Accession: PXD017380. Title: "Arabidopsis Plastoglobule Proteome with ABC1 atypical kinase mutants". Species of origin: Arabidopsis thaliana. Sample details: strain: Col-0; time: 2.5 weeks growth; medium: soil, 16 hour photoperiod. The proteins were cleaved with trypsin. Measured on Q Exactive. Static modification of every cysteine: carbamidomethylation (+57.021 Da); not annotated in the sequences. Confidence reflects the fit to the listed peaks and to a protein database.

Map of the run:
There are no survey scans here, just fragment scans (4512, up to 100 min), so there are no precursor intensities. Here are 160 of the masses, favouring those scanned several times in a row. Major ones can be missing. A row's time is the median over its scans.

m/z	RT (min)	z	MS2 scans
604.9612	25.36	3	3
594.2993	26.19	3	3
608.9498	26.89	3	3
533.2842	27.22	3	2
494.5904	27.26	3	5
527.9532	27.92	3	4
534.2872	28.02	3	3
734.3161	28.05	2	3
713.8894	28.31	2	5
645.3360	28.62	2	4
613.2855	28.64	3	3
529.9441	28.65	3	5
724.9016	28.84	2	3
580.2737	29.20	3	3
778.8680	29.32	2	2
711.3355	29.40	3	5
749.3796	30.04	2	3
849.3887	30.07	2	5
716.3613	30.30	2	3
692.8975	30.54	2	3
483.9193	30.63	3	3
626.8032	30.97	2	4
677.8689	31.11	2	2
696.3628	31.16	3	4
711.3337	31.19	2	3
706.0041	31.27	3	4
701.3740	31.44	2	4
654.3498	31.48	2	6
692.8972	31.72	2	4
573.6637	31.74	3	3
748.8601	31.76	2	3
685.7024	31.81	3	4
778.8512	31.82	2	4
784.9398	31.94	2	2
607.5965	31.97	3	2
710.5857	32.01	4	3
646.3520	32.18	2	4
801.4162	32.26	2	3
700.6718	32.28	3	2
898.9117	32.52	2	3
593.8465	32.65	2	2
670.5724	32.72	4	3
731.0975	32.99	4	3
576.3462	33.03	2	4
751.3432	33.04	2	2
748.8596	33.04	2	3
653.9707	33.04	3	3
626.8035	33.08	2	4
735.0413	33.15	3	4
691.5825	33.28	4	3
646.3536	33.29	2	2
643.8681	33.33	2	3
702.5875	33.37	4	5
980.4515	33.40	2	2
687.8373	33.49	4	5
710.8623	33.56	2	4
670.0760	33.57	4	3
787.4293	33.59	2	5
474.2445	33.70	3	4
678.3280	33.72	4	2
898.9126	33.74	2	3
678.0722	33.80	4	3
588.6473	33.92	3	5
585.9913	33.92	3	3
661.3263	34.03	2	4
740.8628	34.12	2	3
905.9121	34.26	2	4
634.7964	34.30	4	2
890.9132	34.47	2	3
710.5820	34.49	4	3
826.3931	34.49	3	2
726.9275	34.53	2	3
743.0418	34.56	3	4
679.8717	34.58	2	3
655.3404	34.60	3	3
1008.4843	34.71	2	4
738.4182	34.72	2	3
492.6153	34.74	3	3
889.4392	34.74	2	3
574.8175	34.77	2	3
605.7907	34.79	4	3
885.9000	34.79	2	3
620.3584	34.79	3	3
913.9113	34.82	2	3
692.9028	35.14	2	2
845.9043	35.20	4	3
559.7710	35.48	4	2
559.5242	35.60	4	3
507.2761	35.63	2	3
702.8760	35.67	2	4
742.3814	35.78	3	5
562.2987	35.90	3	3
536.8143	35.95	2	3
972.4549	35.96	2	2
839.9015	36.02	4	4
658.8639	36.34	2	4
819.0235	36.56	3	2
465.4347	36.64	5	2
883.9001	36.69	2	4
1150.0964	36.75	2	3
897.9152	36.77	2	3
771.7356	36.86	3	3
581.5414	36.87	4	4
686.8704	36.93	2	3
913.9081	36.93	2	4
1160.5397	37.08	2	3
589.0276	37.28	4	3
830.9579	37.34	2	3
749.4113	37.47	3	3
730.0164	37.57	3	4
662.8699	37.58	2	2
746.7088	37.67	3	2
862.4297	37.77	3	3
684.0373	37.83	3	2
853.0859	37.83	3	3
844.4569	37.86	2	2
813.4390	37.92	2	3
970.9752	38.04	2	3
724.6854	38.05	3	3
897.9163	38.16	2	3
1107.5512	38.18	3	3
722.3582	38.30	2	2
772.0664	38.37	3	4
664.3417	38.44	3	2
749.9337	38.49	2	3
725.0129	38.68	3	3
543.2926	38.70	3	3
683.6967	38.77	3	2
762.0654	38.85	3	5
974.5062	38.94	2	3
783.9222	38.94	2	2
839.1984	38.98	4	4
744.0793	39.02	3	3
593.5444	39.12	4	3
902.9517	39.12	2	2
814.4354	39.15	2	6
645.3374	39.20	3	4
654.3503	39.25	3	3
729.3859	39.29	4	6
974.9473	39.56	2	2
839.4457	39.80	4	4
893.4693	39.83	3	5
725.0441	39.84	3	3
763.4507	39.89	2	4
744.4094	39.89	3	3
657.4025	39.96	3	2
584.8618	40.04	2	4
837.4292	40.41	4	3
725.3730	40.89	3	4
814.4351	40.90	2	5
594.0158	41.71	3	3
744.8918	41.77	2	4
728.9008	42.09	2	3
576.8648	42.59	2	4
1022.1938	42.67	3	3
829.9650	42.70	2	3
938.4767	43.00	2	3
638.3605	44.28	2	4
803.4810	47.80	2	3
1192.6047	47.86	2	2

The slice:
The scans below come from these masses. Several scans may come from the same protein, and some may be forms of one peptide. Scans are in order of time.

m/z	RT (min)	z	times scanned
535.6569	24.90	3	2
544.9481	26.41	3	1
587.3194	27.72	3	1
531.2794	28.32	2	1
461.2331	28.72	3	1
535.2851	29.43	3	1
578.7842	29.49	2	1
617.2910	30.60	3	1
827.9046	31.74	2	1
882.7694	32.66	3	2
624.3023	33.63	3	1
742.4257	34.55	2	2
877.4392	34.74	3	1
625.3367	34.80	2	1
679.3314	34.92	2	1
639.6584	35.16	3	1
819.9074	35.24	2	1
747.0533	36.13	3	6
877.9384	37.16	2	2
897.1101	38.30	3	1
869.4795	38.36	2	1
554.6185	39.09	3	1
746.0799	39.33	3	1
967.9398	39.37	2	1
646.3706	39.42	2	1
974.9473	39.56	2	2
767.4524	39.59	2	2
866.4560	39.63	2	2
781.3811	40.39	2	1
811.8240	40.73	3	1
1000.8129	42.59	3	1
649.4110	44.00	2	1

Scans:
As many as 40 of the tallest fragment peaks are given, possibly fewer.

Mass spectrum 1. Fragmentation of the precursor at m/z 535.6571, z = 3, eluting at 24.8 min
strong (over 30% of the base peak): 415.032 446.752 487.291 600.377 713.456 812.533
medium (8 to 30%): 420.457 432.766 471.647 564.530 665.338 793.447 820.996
Explained peaks: 487.291: y5; 600.377: y6 +I; 713.456: y7 +I; 812.533: y8 +V; 665.338: b7; 793.447: b8 +K; 446.752: b9(2+) +V
Peptide: HIQAGASKVIITAPAK (prob. 0.90)
Protein: Glyceraldehyde-3-phosphate dehydrogenase GAPB, chloroplastic (GAPB, P25857)

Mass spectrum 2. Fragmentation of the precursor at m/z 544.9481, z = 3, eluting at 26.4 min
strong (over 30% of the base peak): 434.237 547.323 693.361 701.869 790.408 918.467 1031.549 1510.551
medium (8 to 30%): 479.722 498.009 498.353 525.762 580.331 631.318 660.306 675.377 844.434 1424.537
Explained peaks: 434.237: y4; 547.323: y5 +I; 675.377: y6 +Q; 790.408: y7 +D; 918.467: y8 +Q; 1031.549: y9 +L; 580.331: y10(2+) +K; 701.869: y12(2+) +QD; 479.722: b8(2+); 693.361: y12-NH3(2+)
Peptide: TEQDKLQDQISTAR (prob. 0.99)
Protein: Magnesium-chelatase subunit ChlI-1, chloroplastic (CHLI1, P16127)

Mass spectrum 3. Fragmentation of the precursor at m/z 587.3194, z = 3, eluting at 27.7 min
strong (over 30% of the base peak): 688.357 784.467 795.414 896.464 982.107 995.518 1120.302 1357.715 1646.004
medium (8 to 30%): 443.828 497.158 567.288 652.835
Explained peaks: 896.464: y7; 995.518: y8 +V; 652.835: y11(2+) +TAH; 688.357: y12(2+) +A; 795.414: y14(2+) +TI
Peptide: GITIATAHVEYETAKR (prob. 0.90)
Protein: Elongation factor Tu, mitochondrial (TUFA, Q9ZT91)

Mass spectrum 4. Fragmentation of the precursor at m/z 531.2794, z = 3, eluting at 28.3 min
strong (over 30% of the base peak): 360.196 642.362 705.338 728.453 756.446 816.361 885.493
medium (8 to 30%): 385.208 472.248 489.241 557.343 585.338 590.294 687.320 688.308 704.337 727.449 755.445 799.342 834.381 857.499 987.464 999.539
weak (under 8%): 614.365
Explained peaks: no ion series assigned
Peptide: no peptide assigned
Several fragments fit a peptide of similar m/z: RLDSIGLENTEANR, 3+, precursor 529.94. Ions: 472.248: b4; 489.241: y4; 585.338: b5; 642.362: b6; 704.337: y6; 755.445: b7

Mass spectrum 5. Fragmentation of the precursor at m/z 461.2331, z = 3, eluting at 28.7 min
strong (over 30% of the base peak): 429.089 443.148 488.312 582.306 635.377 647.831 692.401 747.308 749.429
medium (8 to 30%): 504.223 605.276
Explained peaks: 488.312: y4; 635.377: y5 +F; 692.401: y6 +G; 749.429: y7 +G; 582.306: y10(2+) +REE; 647.831: y11(2+) +M; 504.223: b4; 747.308: b7 +EGG
Peptide: SMREEGGFEVIK (prob. 0.99)
Protein: Glutamine synthetase, chloroplastic/mitochondrial (GLN2, Q43127)

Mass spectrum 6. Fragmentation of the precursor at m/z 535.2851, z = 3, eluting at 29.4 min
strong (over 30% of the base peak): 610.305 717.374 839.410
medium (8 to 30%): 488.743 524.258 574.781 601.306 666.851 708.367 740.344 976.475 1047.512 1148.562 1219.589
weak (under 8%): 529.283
Against scan 3, this peptide measures about 156.10 Da lighter. Shifted by that mass, divided by the ion's charge: scan 3's y7 to 740.344 (y6 here), y8 to 839.410 (y7 here), y11(2+) to 574.781 (y10(2+) here), y12(2+) to 610.305 (y11(2+) here), y14(2+) to 717.374 (y13(2+) here).
Explained peaks: 740.344: y6; 839.410: y7 +V; 976.475: y8 +H; 488.743: y8(2+); 1047.512: y9 +A; 524.258: y9(2+); 1148.562: y10 +T; 574.781: y10(2+); 1219.589: y11 +A; 610.305: y11(2+); 666.851: y12(2+) +I; 717.374: y13(2+) +T; 601.306: y11-H2O(2+); 708.367: y13-H2O(2+); 529.283: p-H2O(3+)
Peptide: GITIATAHVEYETAK (prob. 0.99)
Protein: Elongation factor Tu, mitochondrial (TUFA, Q9ZT91)

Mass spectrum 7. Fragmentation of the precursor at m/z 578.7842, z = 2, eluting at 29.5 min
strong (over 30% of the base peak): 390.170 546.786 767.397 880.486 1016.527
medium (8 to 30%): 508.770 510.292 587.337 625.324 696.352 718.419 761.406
Explained peaks: 510.292: y4; 625.324: y5 +D; 696.352: y6 +A; 767.397: y7 +A; 880.486: y8 +I; 390.170: b3 +M[Oxidation]EI; 546.786: p-CH4SO(2+)
Peptide: M[Oxidation]EIAADSLYK (prob. 0.99)
Protein: Pyruvate dehydrogenase E1 component subunit alpha-1, mitochondrial (E1 ALPHA, P52901) (or a close relative)

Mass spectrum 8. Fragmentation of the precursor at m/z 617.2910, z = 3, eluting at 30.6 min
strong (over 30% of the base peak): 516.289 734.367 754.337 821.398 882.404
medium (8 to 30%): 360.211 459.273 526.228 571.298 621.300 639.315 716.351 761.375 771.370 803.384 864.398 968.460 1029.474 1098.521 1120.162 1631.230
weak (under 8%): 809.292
Explained peaks: 459.273: y4; 516.289: y5 +G; 734.367: y6 +W[Dioxidation]; 821.398: y7 +S; 968.460: y8 +F; 526.228: b5; 639.315: b6 +I; 754.337: b7 +D; 882.404: b8 +Q; 1029.474: b9 +F; 803.384: y7-H2O; 621.300: b6-H2O; 864.398: b8-H2O
Peptide: HETASIDQFSW[Dioxidation]GVANR (prob. 0.90)
Protein: Glutamine synthetase, chloroplastic/mitochondrial (GLN2, Q43127)

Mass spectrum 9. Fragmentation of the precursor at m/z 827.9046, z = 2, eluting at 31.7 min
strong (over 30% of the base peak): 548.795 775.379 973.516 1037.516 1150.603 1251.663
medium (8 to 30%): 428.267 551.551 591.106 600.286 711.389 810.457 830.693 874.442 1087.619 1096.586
Explained peaks: 428.267: y4; 775.379: y7 +EM[Oxidation]A; 874.442: y8 +V; 1037.516: y9 +Y; 1150.603: y10 +I; 1251.663: y11 +T; 711.389: y7-CH4SO; 810.457: y8-CH4SO; 973.516: y9-CH4SO; 600.286: b6-H2O
Peptide: GMQSTIYVEM[Oxidation]APGVR (prob. 0.90)
Protein: Probable N-acetyl-gamma-glutamyl-phosphate reductase, chloroplastic (At2g19940, Q93Z70)

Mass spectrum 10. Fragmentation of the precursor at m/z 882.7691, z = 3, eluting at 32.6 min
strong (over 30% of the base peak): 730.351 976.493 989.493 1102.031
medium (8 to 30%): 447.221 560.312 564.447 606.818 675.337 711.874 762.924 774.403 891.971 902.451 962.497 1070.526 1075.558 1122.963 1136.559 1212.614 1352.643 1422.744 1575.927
Explained peaks: 730.351: y6; 976.493: y8 +FV; 1075.558: y9 +V; 1212.614: y10 +H; 606.818: y10(2+); 1422.744: y12 +PI; 711.874: y12(2+); 891.971: y16(2+); 1102.031: y20(2+)
Peptide: ISSGVSEGM[Oxidation]TTGTPIHVFVPNTDQR (prob. 0.90)
Protein: Chorismate synthase, chloroplastic (EMB1144, P57720)

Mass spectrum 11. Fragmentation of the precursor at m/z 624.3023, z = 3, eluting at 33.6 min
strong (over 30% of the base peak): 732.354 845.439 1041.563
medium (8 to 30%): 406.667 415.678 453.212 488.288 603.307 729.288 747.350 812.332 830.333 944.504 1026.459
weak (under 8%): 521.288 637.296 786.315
Explained peaks: 488.288: y4; 603.307: y5 +D; 732.354: y6 +E; 845.439: y7 +L; 944.504: y8 +V; 1041.563: y9 +P; 521.288: y9(2+); 453.212: b4; 729.288: b6 +M[Oxidation]E; 830.333: b7 +T; 415.678: b7(2+); 1026.459: b9 +PV; 812.332: b7-H2O; 406.667: b7-H2O(2+)
Peptide: HSIDM[Oxidation]ETPVLEDALER (prob. 0.99)
Protein: Cystine lyase CORI3 (CORI3, Q9SUR6)

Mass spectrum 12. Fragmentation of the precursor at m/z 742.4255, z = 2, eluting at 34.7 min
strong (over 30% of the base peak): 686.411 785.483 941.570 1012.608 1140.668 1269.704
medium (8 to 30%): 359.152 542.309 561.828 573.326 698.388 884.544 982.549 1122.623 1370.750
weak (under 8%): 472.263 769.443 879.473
Explained peaks: 573.326: y5; 686.411: y6 +L; 785.483: y7 +V; 884.544: y8 +V; 941.570: y9 +G; 1012.608: y10 +A; 1140.668: y11 +Q; 1269.704: y12 +E; 1370.750: y13 +T; 561.828: y11-H2O(2+)
Peptide: ITEQAGVVLTLDPK (prob. 0.99)
Protein: Glutamine synthetase, chloroplastic/mitochondrial (GLN2, Q43127)

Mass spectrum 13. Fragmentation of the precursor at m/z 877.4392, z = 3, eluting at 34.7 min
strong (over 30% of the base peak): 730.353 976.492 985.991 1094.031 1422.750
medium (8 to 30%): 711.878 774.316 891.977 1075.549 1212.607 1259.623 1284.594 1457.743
Against scan 10, this peptide measures about 15.99 Da lighter. The peaks in common include that scan's y6, y8, y9, y10, y12, y12(2+) and y16(2+). Moved by the same mass, divided by the ion's charge: that scan's y20(2+) to 1094.031.
Explained peaks: 730.353: y6; 976.492: y8 +FV; 1075.549: y9 +V; 1212.607: y10 +H; 1422.750: y12 +PI; 711.878: y12(2+); 891.977: y16(2+); 985.991: y18(2+) +GM; 1094.031: y20(2+) +SE
Peptide: ISSGVSEGMTTGTPIHVFVPNTDQR (prob. 0.90)
Protein: Chorismate synthase, chloroplastic (EMB1144, P57720)

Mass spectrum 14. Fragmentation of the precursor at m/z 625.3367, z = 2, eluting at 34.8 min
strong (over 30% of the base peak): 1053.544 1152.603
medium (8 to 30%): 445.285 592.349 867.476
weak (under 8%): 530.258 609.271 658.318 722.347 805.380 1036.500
Explained peaks: 445.285: y4; 592.349: y5 +F; 867.476: y7 +FQ; 1053.544: y9 +GE; 1152.603: y10 +V; 530.258: b5; 658.318: b6 +Q; 805.380: b7 +F; 1036.500: y9-NH3
Peptide: PVGEFQFIQGK (prob. 0.99)
Protein: Isovaleryl-CoA dehydrogenase, mitochondrial (IVD, Q9SWG0)

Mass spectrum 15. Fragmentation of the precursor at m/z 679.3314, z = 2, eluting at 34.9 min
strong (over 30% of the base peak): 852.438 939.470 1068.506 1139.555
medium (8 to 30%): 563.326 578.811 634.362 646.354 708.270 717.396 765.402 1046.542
Explained peaks: 563.326: y5; 634.362: y6 +A; 765.402: y7 +M; 852.438: y8 +S; 939.470: y9 +S; 1068.506: y10 +E; 1139.555: y11 +A
Peptide: AFAESSMAMALTK (prob. 0.99)
Protein: Isocitrate dehydrogenase [NADP], chloroplastic/mitochondrial (At5g14590, Q8LPJ5)

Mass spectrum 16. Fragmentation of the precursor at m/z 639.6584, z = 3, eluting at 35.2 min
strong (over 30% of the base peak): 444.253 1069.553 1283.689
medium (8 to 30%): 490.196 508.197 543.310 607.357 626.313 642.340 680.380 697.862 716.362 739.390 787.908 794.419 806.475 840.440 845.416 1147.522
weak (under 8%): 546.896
Explained peaks: 444.253: y4; 543.310: y5 +V; 680.380: y6 +H; 794.419: y7 +N; 1069.553: y9 +FQ; 1283.689: y11 +TL; 642.340: y11(2+); 787.908: y13(2+) +YQ; 845.416: y14(2+) +D; 697.862: y12-NH3(2+)
Peptide: NLDYQTLFQNHVPAEK (prob. 0.99)
Protein: Uroporphyrinogen decarboxylase 1, chloroplastic (HEME1, Q93ZB6)

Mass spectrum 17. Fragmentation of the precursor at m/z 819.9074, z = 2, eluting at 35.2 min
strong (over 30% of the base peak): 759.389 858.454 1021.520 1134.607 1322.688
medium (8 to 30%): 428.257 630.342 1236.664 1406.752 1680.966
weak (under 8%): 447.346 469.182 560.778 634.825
Relative to scan 9, this peptide measures about 15.99 Da lighter. Shifted by that mass: scan 9's y7 to 759.389, y8 to 858.454, y9 to 1021.520, y10 to 1134.607.
Explained peaks: 630.342: y6; 759.389: y7 +E; 858.454: y8 +V; 1021.520: y9 +Y; 1134.607: y10 +I; 1322.688: y12 +ST
Peptide: GMQSTIYVEMAPGVR (prob. 0.99)
Protein: Probable N-acetyl-gamma-glutamyl-phosphate reductase, chloroplastic (At2g19940, Q93Z70)

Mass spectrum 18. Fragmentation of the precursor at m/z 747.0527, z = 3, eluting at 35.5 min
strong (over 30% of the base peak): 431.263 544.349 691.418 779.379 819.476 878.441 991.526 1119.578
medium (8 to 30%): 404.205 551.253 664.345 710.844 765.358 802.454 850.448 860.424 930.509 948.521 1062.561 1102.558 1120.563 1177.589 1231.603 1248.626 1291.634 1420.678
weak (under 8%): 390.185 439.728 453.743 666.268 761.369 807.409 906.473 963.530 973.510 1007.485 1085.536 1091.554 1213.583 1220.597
Explained peaks: no ion series assigned
Peptide: unassigned

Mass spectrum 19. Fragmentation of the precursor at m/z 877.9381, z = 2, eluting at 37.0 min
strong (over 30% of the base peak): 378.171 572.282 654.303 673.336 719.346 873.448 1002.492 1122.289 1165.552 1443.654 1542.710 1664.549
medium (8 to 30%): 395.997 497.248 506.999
Explained peaks: 572.282: y6; 673.336: y7 +T; 873.448: y9 +SL; 1002.492: y10 +E; 1165.552: y11 +Y; 1443.654: y13 +DY; 1542.710: y14 +V; 378.171: internal-VDY
Peptide: VLVDYYESLTPAGN[Deamidated]GR (prob. 0.80)
Protein: ATP sulfurylase 1, chloroplastic (APS1, Q9LIK9), if the peptide is right

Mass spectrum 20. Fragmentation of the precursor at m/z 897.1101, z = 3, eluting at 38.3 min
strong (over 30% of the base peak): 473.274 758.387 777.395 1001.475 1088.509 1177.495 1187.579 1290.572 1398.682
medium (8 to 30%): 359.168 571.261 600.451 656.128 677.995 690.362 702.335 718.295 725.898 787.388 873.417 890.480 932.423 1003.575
Explained peaks: 473.274: y4; 758.387: y7 +GPM; 873.417: y8 +D; 1001.475: y10 +GA; 1088.509: y11 +S; 1187.579: y12 +V; 787.388: b8; 1177.495: b12; 1290.572: b13 +I; 571.261: b6-NH3
Peptide: NMITGAAQM[Oxidation]DGAILVVSGADGPMPQTK (prob. 0.80); else NM[Oxidation]ITGAAQMDGAILVVSGADGPMPQTK (prob. 0.10)
Too few site-determining ions to place the modification firmly.
Protein: Elongation factor Tu, chloroplastic (TUFA, P17745)

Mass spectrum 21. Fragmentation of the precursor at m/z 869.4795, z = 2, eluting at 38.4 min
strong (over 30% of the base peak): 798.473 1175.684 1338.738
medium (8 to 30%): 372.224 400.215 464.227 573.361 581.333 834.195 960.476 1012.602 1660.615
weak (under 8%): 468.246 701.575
Explained peaks: 573.361: y5; 798.473: y7 +PQ; 1012.602: y9 +TI; 1175.684: y10 +Y; 1338.738: y11 +Y; 400.215: b4; 372.224: a4; 468.246: internal-PQIE; 581.333: internal-PQIEL
Peptide: VSNVYYTIPQIELAK (prob. 0.90)
Protein: Acetylornithine aminotransferase, chloroplastic/mitochondrial (WIN1, Q9M8M7)

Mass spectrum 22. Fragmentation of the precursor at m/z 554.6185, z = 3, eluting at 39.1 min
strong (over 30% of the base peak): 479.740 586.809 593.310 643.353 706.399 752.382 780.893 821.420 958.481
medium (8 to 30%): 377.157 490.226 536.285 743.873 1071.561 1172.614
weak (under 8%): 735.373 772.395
Explained peaks: 593.310: y5; 706.399: y6 +L; 821.420: y7 +D; 958.481: y8 +H; 479.740: y8(2+); 1071.561: y9 +L; 536.285: y9(2+); 1172.614: y10 +T; 586.809: y10(2+); 643.353: y11(2+) +L; 752.382: y12(2+) +W[Dioxidation]; 780.893: y13(2+) +G; 490.226: b4; 743.873: y12-NH3(2+); 772.395: y13-NH3(2+)
Peptide: TGW[Dioxidation]LTLHDLDGVFR (prob. 0.90)
Protein: Cystine lyase CORI3 (CORI3, Q9SUR6)

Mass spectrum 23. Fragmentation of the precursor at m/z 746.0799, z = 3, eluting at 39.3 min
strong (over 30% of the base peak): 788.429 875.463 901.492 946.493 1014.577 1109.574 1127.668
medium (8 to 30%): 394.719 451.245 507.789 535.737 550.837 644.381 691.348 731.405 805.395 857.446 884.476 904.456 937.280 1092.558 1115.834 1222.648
Explained peaks: 644.381: y6; 731.405: y7 +S; 788.429: y8 +G; 394.719: y8(2+); 875.463: y9 +S; 946.493: y10 +A; 1109.574: y11 +Y; 1222.648: y12 +L; 691.348: b6; 901.492: b8 +PL; 451.245: b8(2+); 1014.577: b9 +I; 507.789: b9(2+); 1127.668: b10 +L; 857.446: y9-H2O; 884.476: b8-NH3
Peptide: QTHPNLPLILYASGSGGLLER (prob. 0.90)
Protein: Uroporphyrinogen decarboxylase 2, chloroplastic (HEME2, O22886)

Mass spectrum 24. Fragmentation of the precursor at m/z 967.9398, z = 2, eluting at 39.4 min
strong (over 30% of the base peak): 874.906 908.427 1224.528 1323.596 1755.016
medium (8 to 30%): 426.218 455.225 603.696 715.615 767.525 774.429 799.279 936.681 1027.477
Explained peaks: 908.427: y7; 1224.528: y11; 1323.596: y12 +V; 874.906: y17(2+)
Peptide: WPGAEAVGSGDPLEDFCK (prob. 0.60)
Protein: Glyceraldehyde-3-phosphate dehydrogenase GAPB, chloroplastic (GAPB, P25857), if the peptide is right

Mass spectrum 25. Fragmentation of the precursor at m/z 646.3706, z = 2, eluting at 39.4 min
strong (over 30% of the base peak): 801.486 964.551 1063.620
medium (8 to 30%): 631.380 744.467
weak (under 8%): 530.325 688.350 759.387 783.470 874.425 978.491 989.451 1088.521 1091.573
Explained peaks: 631.380: y5; 744.467: y6 +L; 801.486: y7 +G; 964.551: y8 +Y; 1063.620: y9 +V; 783.470: y7-H2O
Peptide: EVVYGLTEILR (prob. 0.99)
Protein: Probable N-acetyl-gamma-glutamyl-phosphate reductase, chloroplastic (At2g19940, Q93Z70)

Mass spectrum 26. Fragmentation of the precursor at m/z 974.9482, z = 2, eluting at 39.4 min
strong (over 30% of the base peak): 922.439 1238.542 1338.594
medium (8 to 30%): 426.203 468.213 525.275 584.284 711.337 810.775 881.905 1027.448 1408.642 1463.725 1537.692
Explained peaks: 922.439: y7; 1238.542: y11; 1408.642: y13 +AV; 1537.692: y14 +E; 881.905: y17(2+) +PGA; 1027.448: b11; 426.203: internal-PGAEA
Peptide: WPGAEAVGSGDPLED[Methyl]FCK (prob. 0.20); else WPGAEAVGSGDPLE[Methyl]DFCK (prob. 0.15)
Too few site-determining ions to place the modification firmly.
Protein: Glyceraldehyde-3-phosphate dehydrogenase GAPB, chloroplastic (GAPB, P25857), if the peptide is right

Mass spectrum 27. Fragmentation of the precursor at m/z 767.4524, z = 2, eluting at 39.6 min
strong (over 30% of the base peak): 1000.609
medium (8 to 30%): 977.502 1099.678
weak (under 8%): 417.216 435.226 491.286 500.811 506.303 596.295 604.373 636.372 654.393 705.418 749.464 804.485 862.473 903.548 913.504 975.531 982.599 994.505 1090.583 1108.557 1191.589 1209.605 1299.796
Explained peaks: 491.286: y5; 604.373: y6 +L; 705.418: y7 +T; 804.485: y8 +V; 903.548: y9 +V; 1000.609: y10 +P; 500.811: y10(2+); 1099.678: y11 +V; 1299.796: y13 +SI; 435.226: b4; 982.599: y10-H2O; 417.216: b4-H2O
Peptide: FSSIVPVVTLGSISK (prob. 0.99)
Protein: Cystine lyase CORI3 (CORI3, Q9SUR6)
Apparently also in the isolation window: IITHPNFNGNTLDNDIM[Oxidation]LIK, 3+, precursor 767.07. Ions: 862.473: y7; 977.502: y8; 1090.583: y9; 1108.557: b10; 1209.605: b11

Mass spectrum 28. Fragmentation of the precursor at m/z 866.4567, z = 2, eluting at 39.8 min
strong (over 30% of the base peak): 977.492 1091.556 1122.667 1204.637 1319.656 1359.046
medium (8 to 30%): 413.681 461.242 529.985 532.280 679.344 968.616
Explained peaks: 461.242: y4; 532.280: y5 +A; 679.344: y6 +F; 977.492: y9 +GQI; 1091.556: y10 +N; 1204.637: y11 +I; 1319.656: y12 +D
Peptide: ADLLDINGQIFAEQGK (prob. 0.90)
Protein: Malate dehydrogenase [NADP], chloroplastic (At5g58330, Q8H1E2)

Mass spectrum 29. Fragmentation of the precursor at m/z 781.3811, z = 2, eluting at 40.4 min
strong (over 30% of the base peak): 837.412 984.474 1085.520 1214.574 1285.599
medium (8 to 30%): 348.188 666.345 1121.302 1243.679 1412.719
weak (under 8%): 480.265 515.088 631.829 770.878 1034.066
Explained peaks: 480.265: y4; 666.345: y5 +W; 837.412: y7 +GN; 984.474: y8 +F; 1085.520: y9 +T; 1214.574: y10 +E; 1285.599: y11 +A; 348.188: b3 +YLA
Peptide: YLAETFGNWASFR (prob. 0.99)
Protein: Chloroplast stem-loop binding protein of 41 kDa a, chloroplastic (CSP41A, Q9LYA9)

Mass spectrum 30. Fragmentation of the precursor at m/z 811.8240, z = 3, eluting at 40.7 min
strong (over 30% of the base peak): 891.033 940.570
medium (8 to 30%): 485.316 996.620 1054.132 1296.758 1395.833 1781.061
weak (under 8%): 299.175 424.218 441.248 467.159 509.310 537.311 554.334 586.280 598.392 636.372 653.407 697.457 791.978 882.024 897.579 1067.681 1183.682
Explained peaks: 485.316: y4; 598.392: y5 +L; 697.457: y6 +V; 897.579: y8 +SL; 1067.681: y10 +AV; 791.978: y16(2+); 1781.061: y18 +PT; 891.033: y18(2+); 940.570: y19(2+) +V; 1054.132: y21(2+) +NI; 441.248: b5; 554.334: b6 +I; 653.407: b7 +V; 882.024: y18-H2O(2+); 424.218: b5-NH3; 537.311: b6-NH3; 636.372: b7-NH3; 299.175: internal-ALN
Peptide: AAALNIVPTSTGAAKAVSLVLPQLK (prob. 0.90)
Protein: Glyceraldehyde-3-phosphate dehydrogenase GAPB, chloroplastic (GAPB, P25857)

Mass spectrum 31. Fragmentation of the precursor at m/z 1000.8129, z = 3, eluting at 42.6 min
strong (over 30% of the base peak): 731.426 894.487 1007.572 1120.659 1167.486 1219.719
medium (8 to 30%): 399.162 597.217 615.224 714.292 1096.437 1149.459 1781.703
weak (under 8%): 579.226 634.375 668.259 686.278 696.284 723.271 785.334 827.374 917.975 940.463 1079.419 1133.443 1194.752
Explained peaks: 634.375: y5; 731.426: y6 +P; 894.487: y7 +Y; 1007.572: y8 +L; 1120.659: y9 +I; 1219.719: y10 +V; 579.226: b4; 723.271: b6 +GS; 1096.437: b10; 1167.486: b11 +A; 1781.703: b17; 1079.419: b10-NH3; 1149.459: b11-H2O
Peptide: WNYDGSSTGQAPGEDSEVILYPQAIFR (prob. 0.90)
Protein: Glutamine synthetase, chloroplastic/mitochondrial (GLN2, Q43127)

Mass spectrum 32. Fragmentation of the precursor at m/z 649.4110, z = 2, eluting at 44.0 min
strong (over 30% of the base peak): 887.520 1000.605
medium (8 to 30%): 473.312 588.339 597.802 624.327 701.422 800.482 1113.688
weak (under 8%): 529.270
Explained peaks: 473.312: y4; 588.339: y5 +D; 701.422: y6 +I; 800.482: y7 +V; 887.520: y8 +S; 1000.605: y9 +I; 1113.688: y10 +I
Peptide: AIIISVIDNLVK (prob. 0.99)
Protein: Probable N-acetyl-gamma-glutamyl-phosphate reductase, chloroplastic (At2g19940, Q93Z70)

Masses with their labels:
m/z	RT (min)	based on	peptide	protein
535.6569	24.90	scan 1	HIQAGASKVIITAPAK	GAPB
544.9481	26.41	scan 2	TEQDKLQDQISTAR	CHLI1
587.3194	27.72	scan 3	GITIATAHVEYETAKR	TUFA
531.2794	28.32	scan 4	no label	-
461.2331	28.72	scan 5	SMREEGGFEVIK	GLN2
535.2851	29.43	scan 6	GITIATAHVEYETAK	TUFA
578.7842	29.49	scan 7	M[Oxidation]EIAADSLYK	E1 ALPHA (or a close relative)
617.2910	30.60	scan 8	HETASIDQFSW[Dioxidation]GVANR	GLN2
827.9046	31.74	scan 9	GMQSTIYVEM[Oxidation]APGVR	At2g19940
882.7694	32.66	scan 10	ISSGVSEGM[Oxidation]TTGTPIHVFVPNTDQR	EMB1144
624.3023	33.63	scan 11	HSIDM[Oxidation]ETPVLEDALER	CORI3
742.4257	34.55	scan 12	ITEQAGVVLTLDPK	GLN2
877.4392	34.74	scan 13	ISSGVSEGMTTGTPIHVFVPNTDQR	EMB1144
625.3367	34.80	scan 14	PVGEFQFIQGK	IVD
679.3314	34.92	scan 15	AFAESSMAMALTK	At5g14590
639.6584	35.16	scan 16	NLDYQTLFQNHVPAEK	HEME1
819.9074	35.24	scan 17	GMQSTIYVEMAPGVR	At2g19940
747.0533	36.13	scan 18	no label	-
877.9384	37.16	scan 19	VLVDYYESLTPAGN[Deamidated]GR (uncertain)	APS1, if the peptide is right
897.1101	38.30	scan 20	NMITGAAQM[Oxidation]DGAILVVSGADGPMPQTK (site uncertain)	TUFA
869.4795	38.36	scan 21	VSNVYYTIPQIELAK	WIN1
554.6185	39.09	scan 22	TGW[Dioxidation]LTLHDLDGVFR	CORI3
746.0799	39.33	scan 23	QTHPNLPLILYASGSGGLLER	HEME2
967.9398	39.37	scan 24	WPGAEAVGSGDPLEDFCK (uncertain)	GAPB, if the peptide is right
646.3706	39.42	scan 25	EVVYGLTEILR	At2g19940
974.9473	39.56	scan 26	WPGAEAVGSGDPLED[Methyl]FCK (only a guess)	GAPB, if the peptide is right
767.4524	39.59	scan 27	FSSIVPVVTLGSISK	CORI3
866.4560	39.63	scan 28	ADLLDINGQIFAEQGK	At5g58330
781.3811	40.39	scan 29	YLAETFGNWASFR	CSP41A
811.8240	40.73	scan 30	AAALNIVPTSTGAAKAVSLVLPQLK	GAPB
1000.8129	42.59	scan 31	WNYDGSSTGQAPGEDSEVILYPQAIFR	GLN2
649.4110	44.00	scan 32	AIIISVIDNLVK	At2g19940

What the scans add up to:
- Scans 1 and 30: 2 peptides of Glyceraldehyde-3-phosphate dehydrogenase GAPB, chloroplastic (GAPB, P25857). These scans cover residues 191-206 and 283-307 of its 447 residues. Scans 24 and 26 may belong here too.
- Scans 3 and 6: 2 peptides of Elongation factor Tu, mitochondrial (TUFA, Q9ZT91). These scans cover residues 115-130 of its 454 residues.
- Scans 5, 8, 12 and 31: 4 peptides of Glutamine synthetase, chloroplastic/mitochondrial (GLN2, Q43127). These scans cover residues 111-137, 282-295, 314-325 and 354-369 of its 430 residues.
- Scans 9, 17, 25 and 32: 3 peptides of Probable N-acetyl-gamma-glutamyl-phosphate reductase, chloroplastic (At2g19940, Q93Z70). These scans cover residues 181-191, 296-310 and 361-372 of its 401 residues.
- Scans 11, 22 and 27: 3 peptides of Cystine lyase CORI3 (CORI3, Q9SUR6). These scans cover residues 231-245, 254-267 and 385-400 of its 422 residues.